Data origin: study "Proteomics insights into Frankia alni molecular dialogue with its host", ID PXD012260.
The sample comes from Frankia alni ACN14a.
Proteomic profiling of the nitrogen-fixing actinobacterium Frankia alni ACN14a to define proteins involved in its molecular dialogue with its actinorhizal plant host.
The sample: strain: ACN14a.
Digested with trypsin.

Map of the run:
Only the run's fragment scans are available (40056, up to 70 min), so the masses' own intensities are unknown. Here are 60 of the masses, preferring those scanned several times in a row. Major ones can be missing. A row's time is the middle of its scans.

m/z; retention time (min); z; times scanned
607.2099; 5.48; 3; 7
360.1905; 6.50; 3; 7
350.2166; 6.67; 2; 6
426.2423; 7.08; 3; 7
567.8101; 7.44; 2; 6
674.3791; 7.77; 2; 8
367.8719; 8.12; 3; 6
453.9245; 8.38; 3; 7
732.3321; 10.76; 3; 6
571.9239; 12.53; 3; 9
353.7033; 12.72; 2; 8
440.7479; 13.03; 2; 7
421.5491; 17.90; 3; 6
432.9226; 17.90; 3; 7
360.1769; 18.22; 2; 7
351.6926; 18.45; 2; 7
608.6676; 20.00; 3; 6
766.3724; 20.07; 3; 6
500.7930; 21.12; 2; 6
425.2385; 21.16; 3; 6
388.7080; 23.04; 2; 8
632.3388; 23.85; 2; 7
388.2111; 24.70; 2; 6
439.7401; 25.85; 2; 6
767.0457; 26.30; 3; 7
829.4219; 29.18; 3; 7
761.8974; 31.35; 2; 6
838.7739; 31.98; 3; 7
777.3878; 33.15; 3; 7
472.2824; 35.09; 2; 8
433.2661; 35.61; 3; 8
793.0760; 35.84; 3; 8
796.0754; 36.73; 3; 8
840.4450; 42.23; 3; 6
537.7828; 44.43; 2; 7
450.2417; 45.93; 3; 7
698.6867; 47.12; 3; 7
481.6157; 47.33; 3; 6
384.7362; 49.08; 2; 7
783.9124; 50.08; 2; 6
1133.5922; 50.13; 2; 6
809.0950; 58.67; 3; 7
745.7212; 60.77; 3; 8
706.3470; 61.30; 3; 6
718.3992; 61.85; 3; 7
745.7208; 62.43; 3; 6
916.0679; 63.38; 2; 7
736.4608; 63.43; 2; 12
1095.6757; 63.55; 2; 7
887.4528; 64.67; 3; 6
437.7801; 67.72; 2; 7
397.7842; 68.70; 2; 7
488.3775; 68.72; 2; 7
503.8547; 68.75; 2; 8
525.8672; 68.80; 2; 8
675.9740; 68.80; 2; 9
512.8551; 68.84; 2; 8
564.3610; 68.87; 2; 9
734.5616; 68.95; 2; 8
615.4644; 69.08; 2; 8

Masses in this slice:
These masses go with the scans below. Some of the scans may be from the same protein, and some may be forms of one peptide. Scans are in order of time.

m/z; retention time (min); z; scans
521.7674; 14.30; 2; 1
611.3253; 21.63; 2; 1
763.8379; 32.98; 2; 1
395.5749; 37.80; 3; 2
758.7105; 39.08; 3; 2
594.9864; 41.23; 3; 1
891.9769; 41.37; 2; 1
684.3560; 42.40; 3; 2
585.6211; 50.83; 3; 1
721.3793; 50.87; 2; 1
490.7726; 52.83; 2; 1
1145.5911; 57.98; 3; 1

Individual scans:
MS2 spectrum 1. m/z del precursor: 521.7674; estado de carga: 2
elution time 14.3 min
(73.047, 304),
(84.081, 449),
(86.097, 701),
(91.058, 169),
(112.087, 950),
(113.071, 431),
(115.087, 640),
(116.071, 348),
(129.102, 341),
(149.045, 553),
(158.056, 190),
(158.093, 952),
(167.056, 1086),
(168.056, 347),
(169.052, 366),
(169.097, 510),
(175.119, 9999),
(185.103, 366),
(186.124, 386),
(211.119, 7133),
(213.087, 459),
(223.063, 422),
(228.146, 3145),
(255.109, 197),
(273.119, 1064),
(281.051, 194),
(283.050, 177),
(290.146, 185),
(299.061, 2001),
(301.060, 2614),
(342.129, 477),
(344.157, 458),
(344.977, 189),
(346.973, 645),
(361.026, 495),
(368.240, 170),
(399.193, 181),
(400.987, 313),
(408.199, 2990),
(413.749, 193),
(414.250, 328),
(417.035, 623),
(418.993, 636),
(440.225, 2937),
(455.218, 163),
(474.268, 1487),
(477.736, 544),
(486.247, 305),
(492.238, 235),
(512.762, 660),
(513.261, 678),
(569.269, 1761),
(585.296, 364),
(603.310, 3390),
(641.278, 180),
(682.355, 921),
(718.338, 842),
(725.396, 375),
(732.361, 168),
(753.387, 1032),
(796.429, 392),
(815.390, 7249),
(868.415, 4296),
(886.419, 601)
ID: ARPDELADR
P(correct): 99%
Peak annotations:
86.097 → immonium L/I
112.087 → immonium R-NH3
158.093 → y1-NH3
175.119 → y1
211.119 → b2-NH3
213.087 → PD internal
228.146 → b2
273.119 → y2-NH3
290.146 → y2
342.129 → PDE internal
344.157 → y3-NH3
399.193 → y7-H2O++
408.199 → y7++
440.225 → b4
455.218 → PDEL internal
474.268 → y4
477.736 → y8-NH3++
486.247 → y8++
512.762 → parent-H2O++
513.261 → parent-H2O++ M+1
569.269 → b5
585.296 → y5-H2O
603.310 → y5
641.278 → PDELAD internal
682.355 → b6
718.338 → y6
725.396 → a7
753.387 → b7
815.390 → y7
868.415 → b8

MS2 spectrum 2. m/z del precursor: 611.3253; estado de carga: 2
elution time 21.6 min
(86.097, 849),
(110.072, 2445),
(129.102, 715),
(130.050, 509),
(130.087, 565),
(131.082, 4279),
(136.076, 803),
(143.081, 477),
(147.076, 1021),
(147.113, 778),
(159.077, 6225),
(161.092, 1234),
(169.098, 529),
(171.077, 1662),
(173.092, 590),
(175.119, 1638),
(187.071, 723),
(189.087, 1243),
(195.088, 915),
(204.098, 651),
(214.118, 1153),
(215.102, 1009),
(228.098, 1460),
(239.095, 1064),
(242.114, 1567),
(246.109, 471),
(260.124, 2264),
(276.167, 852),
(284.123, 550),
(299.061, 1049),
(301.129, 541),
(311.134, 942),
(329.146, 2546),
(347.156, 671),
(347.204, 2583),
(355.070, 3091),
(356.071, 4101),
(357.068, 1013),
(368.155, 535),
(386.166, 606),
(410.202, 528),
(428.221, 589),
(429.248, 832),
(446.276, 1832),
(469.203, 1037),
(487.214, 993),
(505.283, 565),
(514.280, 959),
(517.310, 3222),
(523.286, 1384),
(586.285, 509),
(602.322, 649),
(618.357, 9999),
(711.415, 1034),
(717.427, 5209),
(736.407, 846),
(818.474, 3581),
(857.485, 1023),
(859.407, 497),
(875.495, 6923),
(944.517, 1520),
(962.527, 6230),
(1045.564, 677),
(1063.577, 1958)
ID: SATSGTVTAVATR
P(correct): 99%
Peak annotations:
131.082 → a2
159.077 → b2
161.092 → TS-CO internal
171.077 → TS-H2O internal
173.092 → AT internal
175.119 → y1
189.087 → TS internal
228.098 → TSG-H2O internal
242.114 → b3-H2O
246.109 → TSG internal
260.124 → b3
276.167 → y2
329.146 → b4-H2O
347.156 → b4
347.204 → y3
386.166 → b5-H2O
429.248 → y4-NH3
446.276 → y4
487.214 → b6-H2O
517.310 → y5
523.286 → y11-H2O++
586.285 → b7-H2O
602.322 → parent-H2O++
618.357 → y6
717.427 → y7
818.474 → y8
857.485 → y9-H2O
875.495 → y9
944.517 → y10-H2O
962.527 → y10
1045.564 → y11-H2O
1063.577 → y11

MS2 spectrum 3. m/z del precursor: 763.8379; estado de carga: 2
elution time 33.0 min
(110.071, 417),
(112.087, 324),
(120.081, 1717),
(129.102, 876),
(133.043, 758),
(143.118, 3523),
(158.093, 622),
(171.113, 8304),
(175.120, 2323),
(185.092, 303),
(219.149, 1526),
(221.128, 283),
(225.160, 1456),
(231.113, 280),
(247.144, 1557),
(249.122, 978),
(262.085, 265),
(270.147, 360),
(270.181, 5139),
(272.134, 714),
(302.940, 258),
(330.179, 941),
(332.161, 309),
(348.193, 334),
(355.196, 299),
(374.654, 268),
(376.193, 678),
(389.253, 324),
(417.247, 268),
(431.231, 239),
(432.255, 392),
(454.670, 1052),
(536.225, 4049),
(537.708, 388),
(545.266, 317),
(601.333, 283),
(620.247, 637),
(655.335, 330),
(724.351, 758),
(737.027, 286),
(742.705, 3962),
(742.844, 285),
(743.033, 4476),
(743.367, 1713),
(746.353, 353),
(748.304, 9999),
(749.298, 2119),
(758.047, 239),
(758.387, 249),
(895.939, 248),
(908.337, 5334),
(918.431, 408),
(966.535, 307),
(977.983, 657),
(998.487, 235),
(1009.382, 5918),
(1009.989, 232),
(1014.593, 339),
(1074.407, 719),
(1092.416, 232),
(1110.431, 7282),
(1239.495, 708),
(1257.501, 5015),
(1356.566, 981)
ID: AVVFTTC[+57.0215]PDC[+57.0215]GGSR
P(correct): 99%
Peak annotations:
112.087 → immonium R-NH3
120.081 → immonium F
133.043 → immonium C(cam)
143.118 → a2
158.093 → y1-NH3
171.113 → b2
175.120 → y1
219.149 → VF-CO internal
221.128 → FT-CO internal
231.113 → FT-H2O internal
247.144 → VF internal
249.122 → FT internal
262.085 → TC[+57.0215] internal
270.181 → b3
330.179 → VFT-H2O internal
348.193 → VFT internal
374.654 → y7++
376.193 → y4
389.253 → a4
417.247 → b4
454.670 → y8++
536.225 → y5
601.333 → b6-H2O
620.247 → y11-H2O++
748.304 → y7
908.337 → y8
1009.382 → y9
1092.416 → y10-H2O
1110.431 → y10
1239.495 → y11-H2O
1257.501 → y11
1356.566 → y12

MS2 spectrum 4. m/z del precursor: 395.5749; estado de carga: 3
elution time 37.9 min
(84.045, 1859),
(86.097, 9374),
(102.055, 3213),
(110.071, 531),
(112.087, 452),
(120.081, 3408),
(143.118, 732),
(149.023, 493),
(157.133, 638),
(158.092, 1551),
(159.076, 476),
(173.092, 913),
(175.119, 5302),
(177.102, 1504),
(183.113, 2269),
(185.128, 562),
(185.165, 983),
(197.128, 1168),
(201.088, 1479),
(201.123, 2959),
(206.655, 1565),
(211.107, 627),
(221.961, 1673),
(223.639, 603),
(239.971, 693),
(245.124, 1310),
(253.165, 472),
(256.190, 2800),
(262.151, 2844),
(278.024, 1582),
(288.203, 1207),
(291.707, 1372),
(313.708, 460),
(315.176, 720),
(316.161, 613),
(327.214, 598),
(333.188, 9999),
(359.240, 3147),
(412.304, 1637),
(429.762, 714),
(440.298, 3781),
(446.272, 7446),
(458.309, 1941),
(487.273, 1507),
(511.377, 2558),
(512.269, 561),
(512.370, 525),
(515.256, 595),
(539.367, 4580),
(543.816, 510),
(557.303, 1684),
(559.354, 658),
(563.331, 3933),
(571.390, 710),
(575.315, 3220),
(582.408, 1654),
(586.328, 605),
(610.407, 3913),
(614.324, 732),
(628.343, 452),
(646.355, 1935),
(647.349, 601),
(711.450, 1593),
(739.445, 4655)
ID: LRGLVAELASR
P(correct): 99%
Peak annotations:
84.045 → immonium E-H2O
86.097 → immonium L/I
102.055 → immonium E
112.087 → immonium R-NH3
157.133 → LA-CO internal
158.092 → y1-NH3
159.076 → AS internal
173.092 → AE-CO internal
175.119 → y1
185.128 → LA internal
201.088 → AE internal
223.639 → y4++
245.124 → y2-NH3
253.165 → b2-NH3
262.151 → y2
315.176 → y3-H2O
316.161 → y3-NH3
327.214 → b3
333.188 → y3
412.304 → a4
440.298 → b4
446.272 → y4
539.367 → b5
557.303 → y5-H2O
575.315 → y5
582.408 → a6
610.407 → b6
628.343 → y6-H2O
646.355 → y6
711.450 → a7
739.445 → b7
Another precursor seems to contribute: ARDATVIGLIR, 3+, precursor 395.57. Ions: y2 288.203, y4 458.309, b5 515.256, y5 571.390, b6 614.324

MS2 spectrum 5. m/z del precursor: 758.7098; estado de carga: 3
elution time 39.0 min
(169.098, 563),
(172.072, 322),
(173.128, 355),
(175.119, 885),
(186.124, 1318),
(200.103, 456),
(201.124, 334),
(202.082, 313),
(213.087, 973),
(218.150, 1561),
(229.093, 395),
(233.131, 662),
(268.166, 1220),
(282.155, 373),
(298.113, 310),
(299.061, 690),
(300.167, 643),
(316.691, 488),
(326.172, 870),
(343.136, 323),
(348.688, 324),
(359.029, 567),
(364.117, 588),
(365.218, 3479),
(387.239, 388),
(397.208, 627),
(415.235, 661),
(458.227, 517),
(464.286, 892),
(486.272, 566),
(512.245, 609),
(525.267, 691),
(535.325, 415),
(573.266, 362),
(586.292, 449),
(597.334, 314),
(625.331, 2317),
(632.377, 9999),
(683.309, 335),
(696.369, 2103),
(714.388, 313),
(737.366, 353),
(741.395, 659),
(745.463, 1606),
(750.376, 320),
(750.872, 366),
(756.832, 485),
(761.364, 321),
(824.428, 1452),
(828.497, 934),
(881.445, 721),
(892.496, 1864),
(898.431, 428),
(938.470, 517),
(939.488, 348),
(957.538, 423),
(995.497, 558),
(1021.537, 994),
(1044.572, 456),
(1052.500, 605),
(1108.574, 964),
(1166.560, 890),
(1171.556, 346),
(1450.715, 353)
ID: GGGKPDIAQGGGGNSEM[+15.9949]IPAVFAK
P(correct): 99%
Peak annotations:
169.098 → PA internal
172.072 → b3
186.124 → GK internal
200.103 → AQ internal
201.124 → y2-NH3
202.082 → NS internal
213.087 → PD internal
218.150 → y2
229.093 → GGN internal
268.166 → y5++
282.155 → b4-H2O
300.167 → b4
316.691 → y6++
326.172 → PDI internal
348.688 → b8++
364.117 → SEM[+15.9949] internal
365.218 → y3
397.208 → PDIA internal
415.235 → PAVF internal
464.286 → y4
486.272 → PAVFA internal
512.245 → b6
525.267 → PDIAQ internal
535.325 → y5
597.334 → a7
625.331 → b7
632.377 → y6
683.309 → b16-NH3++
696.369 → b8
745.463 → y7
756.832 → b17-NH3++
824.428 → b9
828.497 → y8-CH4SO
881.445 → b10
892.496 → y8
938.470 → b11
957.538 → y9-CH4SO
995.497 → b12
1021.537 → y9
1044.572 → y10-CH4SO
1108.574 → y10
1166.560 → b14
1450.715 → y15

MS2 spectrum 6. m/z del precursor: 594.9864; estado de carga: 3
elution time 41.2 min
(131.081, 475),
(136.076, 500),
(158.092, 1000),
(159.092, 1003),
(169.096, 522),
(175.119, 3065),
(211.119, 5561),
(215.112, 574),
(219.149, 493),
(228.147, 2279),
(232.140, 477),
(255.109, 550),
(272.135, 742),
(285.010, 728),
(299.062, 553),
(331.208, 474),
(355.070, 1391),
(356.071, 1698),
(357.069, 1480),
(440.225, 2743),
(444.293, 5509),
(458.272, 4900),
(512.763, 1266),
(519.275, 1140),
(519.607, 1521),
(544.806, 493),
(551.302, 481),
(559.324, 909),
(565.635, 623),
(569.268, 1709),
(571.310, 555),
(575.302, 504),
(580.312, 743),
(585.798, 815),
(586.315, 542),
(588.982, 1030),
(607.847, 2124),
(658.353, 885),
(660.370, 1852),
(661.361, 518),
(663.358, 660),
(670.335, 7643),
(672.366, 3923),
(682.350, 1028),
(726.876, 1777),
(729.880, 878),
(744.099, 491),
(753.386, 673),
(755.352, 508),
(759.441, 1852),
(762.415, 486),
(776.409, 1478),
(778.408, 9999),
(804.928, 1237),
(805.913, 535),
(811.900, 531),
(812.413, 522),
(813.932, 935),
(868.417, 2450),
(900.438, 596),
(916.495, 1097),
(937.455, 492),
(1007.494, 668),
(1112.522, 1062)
Relative to scan 1, this peptide measures about 740.42 Da heavier. The peaks in common include scan 1's b2, b4, b5, b6, b7, b8 and y1. Moved by the same mass, divided by the ion's charge: that scan's y7++ to 778.408 (y14++ here).
ID: ARPDELADRVTDIVGR
P(correct): 99%
Peak annotations:
158.092 → y1-NH3
175.119 → y1
211.119 → b2-NH3
215.112 → y2-NH3
228.147 → b2
232.140 → y2
272.135 → DR internal
331.208 → y3
440.225 → b4
444.293 → y4
458.272 → y8++
512.763 → b9++
519.275 → y14+++
519.607 → y14+++ M+1
551.302 → y10++
559.324 → y5
569.268 → b5
571.310 → y15+++
588.982 → parent-H2O+++
607.847 → y11++
660.370 → y6
663.358 → y12-H2O++
670.335 → b12++
672.366 → y12++
682.350 → b6
726.876 → b13++
729.880 → y13++
753.386 → b7
759.441 → y7
776.409 → b14++
778.408 → y14++
804.928 → b15++
868.417 → b8
1007.494 → b9-NH3

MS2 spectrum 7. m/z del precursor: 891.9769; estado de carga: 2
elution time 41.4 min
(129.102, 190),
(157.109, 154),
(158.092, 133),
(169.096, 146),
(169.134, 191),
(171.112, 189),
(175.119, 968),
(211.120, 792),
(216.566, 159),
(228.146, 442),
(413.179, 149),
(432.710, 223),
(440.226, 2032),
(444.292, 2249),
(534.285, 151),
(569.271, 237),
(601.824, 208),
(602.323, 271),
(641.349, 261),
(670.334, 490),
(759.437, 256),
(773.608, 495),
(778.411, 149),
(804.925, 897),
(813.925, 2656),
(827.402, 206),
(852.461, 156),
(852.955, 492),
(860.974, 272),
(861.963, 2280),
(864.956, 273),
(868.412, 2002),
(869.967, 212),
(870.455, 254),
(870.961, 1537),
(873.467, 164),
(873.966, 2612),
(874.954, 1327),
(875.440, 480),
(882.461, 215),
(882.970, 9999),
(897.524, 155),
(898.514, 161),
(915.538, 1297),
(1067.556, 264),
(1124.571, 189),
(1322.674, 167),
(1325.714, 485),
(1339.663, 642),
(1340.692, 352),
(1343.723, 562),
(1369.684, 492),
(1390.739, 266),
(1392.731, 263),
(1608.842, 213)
The same neutral mass as scan 6, in a different charge state and at about the same time. The peaks in common include that scan's b5, b8, b12++, b15++, y1, y4, y7 and y14++.
ID: ARPDELADRVTDIVGR
P(correct): 90%
Peak annotations:
157.109 → y1-H2O
158.092 → y1-NH3
175.119 → y1
211.120 → b2-NH3
228.146 → b2
440.226 → b4
444.292 → y4
569.271 → b5
670.334 → b12++
759.437 → y7
778.411 → y14++
804.925 → b15++
868.412 → b8
882.970 → parent-H2O++
897.524 → y8-H2O
898.514 → y8-NH3
915.538 → y8
1325.714 → y12-H2O
1339.663 → b12
1343.723 → y12
1608.842 → b15

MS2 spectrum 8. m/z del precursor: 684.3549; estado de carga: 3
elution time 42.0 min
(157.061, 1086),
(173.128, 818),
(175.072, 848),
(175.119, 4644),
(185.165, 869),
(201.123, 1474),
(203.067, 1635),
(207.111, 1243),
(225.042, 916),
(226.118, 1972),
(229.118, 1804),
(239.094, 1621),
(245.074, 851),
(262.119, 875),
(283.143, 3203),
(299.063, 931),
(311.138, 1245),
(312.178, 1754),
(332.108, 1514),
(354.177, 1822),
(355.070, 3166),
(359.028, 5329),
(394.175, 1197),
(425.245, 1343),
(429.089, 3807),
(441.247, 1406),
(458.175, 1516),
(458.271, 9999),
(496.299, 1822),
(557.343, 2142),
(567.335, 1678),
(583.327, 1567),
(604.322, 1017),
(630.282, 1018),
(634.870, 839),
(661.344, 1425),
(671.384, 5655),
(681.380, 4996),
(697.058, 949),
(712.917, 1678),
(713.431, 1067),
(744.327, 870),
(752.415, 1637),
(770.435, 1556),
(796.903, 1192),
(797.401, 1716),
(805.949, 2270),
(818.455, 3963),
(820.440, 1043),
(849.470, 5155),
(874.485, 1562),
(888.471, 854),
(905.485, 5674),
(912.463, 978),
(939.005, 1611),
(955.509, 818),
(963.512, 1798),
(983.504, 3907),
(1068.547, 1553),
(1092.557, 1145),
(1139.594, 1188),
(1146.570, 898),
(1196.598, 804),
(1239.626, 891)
ID: LGQPHAGPPGAYSFNVPSVR
P(correct): 99%
Peak annotations:
175.119 → y1
226.118 → AGP internal
441.247 → y4-NH3
458.271 → y4
557.343 → y5
604.322 → b6
661.344 → b7
671.384 → y6
797.401 → b16++
818.455 → y7
888.471 → y8-NH3
905.485 → y8
912.463 → b10
955.509 → a11
983.504 → b11
1068.547 → y9
1139.594 → y10
1146.570 → b12
1196.598 → y11
Another precursor seems to contribute: YFM[+15.9949]PQQFENPANAAIHR, 3+, precursor 683.99. Ions: b2 311.138, y2 312.178, b3 458.175, y4 496.299, y5 567.335, y6 681.380, y7 752.415, y8 849.470, y9 963.512, y10 1092.557, y11 1239.626

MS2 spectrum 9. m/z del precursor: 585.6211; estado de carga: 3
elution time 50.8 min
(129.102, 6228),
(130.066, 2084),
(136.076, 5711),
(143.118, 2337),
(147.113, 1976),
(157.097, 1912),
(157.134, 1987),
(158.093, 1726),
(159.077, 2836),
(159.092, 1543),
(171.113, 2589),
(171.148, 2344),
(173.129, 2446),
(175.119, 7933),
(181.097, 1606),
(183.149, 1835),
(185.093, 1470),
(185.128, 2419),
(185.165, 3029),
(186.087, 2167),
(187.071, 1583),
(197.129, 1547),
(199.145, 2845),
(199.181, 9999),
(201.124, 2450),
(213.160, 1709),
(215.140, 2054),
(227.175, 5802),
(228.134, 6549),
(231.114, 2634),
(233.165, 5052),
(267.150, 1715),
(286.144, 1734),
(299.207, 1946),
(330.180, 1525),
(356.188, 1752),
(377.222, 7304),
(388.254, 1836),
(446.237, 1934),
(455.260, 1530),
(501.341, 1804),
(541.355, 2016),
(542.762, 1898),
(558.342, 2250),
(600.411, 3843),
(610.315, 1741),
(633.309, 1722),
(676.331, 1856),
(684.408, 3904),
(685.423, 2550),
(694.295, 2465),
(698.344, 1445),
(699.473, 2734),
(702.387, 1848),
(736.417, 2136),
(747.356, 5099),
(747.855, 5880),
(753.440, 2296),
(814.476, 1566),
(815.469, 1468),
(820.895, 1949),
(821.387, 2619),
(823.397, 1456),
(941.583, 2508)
ID: IFGGC[+57.0215]GFFDPDRPIR via the M+1 peak
P(correct): 90%
Peak annotations:
158.093 → y1-NH3
175.119 → y1
233.165 → a2
377.222 → y6++
541.355 → y4
610.315 → y10++
736.417 → y6-NH3
747.356 → y13++
747.855 → y13++ M+1
753.440 → y6
820.895 → y14++

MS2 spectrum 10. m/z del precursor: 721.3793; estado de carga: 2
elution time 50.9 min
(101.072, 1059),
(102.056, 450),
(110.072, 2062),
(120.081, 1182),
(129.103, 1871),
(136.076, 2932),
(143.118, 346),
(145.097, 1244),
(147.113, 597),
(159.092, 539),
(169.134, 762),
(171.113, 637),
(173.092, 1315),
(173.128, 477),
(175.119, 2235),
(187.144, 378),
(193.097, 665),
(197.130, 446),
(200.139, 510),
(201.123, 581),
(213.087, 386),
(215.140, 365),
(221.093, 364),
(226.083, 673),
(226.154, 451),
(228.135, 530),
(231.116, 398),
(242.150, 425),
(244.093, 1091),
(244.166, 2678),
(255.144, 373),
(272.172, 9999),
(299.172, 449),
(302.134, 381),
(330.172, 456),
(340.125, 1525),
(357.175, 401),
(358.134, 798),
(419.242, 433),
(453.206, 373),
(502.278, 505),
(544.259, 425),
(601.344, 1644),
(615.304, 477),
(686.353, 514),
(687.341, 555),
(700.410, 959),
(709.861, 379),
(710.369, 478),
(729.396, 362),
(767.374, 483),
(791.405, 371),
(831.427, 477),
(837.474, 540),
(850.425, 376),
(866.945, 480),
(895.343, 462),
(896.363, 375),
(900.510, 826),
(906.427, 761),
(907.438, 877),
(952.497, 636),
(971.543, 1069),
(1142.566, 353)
ID: ENNLADVSIEIPK
P(correct): 99%
Peak annotations:
102.056 → a1
129.103 → y1-H2O
147.113 → y1
226.083 → b2-H2O
226.154 → y2-H2O
244.093 → b2
244.166 → y2
340.125 → b3-H2O
358.134 → b3
453.206 → b4-H2O
900.510 → y8
971.543 → y9

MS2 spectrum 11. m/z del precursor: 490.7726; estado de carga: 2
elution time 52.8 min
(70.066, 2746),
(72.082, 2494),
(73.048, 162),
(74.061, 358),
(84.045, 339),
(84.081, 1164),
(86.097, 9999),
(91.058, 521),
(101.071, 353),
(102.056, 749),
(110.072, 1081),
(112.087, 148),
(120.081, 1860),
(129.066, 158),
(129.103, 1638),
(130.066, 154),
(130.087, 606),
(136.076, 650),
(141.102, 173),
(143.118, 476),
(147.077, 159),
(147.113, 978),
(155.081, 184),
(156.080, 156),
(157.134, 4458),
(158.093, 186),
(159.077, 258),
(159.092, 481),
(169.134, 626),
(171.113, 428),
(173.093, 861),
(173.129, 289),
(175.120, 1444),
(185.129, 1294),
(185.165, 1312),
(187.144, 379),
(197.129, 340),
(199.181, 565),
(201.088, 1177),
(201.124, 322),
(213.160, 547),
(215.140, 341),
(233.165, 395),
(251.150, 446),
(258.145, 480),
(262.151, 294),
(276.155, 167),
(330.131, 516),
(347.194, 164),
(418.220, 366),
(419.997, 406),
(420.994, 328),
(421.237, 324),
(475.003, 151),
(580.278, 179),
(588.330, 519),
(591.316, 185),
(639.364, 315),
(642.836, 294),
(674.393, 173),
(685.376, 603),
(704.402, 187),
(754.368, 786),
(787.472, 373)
ID: TLVTYDIR
P(correct): 60%
Peak annotations:
72.082 → immonium V
74.061 → a1
86.097 → immonium L/I
112.087 → immonium R-NH3
136.076 → immonium Y
158.093 → y1-NH3
175.120 → y1
187.144 → a2
197.129 → b2-H2O
215.140 → b2

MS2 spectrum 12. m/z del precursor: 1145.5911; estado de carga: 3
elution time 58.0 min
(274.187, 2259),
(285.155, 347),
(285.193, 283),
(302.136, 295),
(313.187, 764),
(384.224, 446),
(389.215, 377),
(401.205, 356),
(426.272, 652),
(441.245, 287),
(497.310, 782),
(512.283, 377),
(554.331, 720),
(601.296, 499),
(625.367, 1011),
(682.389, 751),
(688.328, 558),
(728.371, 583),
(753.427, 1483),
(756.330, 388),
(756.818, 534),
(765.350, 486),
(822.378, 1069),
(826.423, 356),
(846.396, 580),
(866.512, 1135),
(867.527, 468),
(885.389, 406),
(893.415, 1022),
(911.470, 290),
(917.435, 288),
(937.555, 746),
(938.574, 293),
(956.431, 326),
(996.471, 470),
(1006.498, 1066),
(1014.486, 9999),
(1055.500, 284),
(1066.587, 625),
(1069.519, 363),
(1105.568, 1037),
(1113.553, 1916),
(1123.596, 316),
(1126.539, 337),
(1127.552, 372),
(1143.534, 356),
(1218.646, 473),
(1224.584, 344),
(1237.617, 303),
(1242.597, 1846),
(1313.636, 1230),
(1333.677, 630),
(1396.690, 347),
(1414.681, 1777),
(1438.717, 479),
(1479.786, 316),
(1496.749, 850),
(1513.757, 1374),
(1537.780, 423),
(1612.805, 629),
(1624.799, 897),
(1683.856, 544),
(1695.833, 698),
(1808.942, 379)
ID: AAAVLAGAGALAEGAEDVGGVAVVTAEVPAGTSPDDVR via the M+1 peak
P(correct): 99%
Peak annotations:
274.187 → y2
285.155 → GGVA internal
285.193 → a4
302.136 → TAE internal
313.187 → b4
389.215 → y3
401.205 → VTAE internal
426.272 → b5
497.310 → b6
554.331 → b7
601.296 → y5
625.367 → b8
682.389 → b9
688.328 → y6
753.427 → b10
846.396 → y8
866.512 → b11
911.470 → y19-H2O++
917.435 → y9
937.555 → b12
996.471 → y10-H2O
1014.486 → y10
1066.587 → b13
1113.553 → y11
1224.584 → y12-H2O
1242.597 → y12
1313.636 → y13
1414.681 → y14
1438.717 → b17
1513.757 → y15
1537.780 → b18
1612.805 → y16
1683.856 → y17

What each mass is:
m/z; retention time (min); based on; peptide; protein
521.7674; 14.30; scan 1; ARPDELADR; alaS
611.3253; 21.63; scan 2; SATSGTVTAVATR; Thioesterase domain-containing protein (Q0RGX9)
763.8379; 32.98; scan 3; AVVFTTC[+57.0215]PDC[+57.0215]GGSR; UvrABC system protein A (Q0RTZ7)
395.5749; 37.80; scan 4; LRGLVAELASR; alaS
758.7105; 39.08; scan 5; GGGKPDIAQGGGGNSEM[+15.9949]IPAVFAK; alaS
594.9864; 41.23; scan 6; ARPDELADRVTDIVGR; alaS
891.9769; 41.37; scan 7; ARPDELADRVTDIVGR; alaS
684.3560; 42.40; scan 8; LGQPHAGPPGAYSFNVPSVR; UvrABC system protein A (Q0RTZ7)
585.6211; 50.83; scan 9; IFGGC[+57.0215]GFFDPDRPIR via the M+1 peak; UvrABC system protein A (Q0RTZ7)
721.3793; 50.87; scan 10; ENNLADVSIEIPK; UvrABC system protein A (Q0RTZ7)
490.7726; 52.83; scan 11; TLVTYDIR (uncertain); Thioesterase domain-containing protein (Q0RGX9), if the peptide is right
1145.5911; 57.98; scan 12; AAAVLAGAGALAEGAEDVGGVAVVTAEVPAGTSPDDVR via the M+1 peak; alaS

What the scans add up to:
- Scans 1, 4, 5, 6, 7 and 12: 5 peptides of Alanine--tRNA ligase (alaS, Q0RF65). These scans cover residues 725-740, 753-790 and 847-881 of its 881 residues.
- Scans 3, 8, 9 and 10: 4 peptides of UvrABC system protein A (FRAAL0271, Q0RTZ7). These scans cover residues 34-46, 138-157, 226-240 and 297-310 of its 809 residues.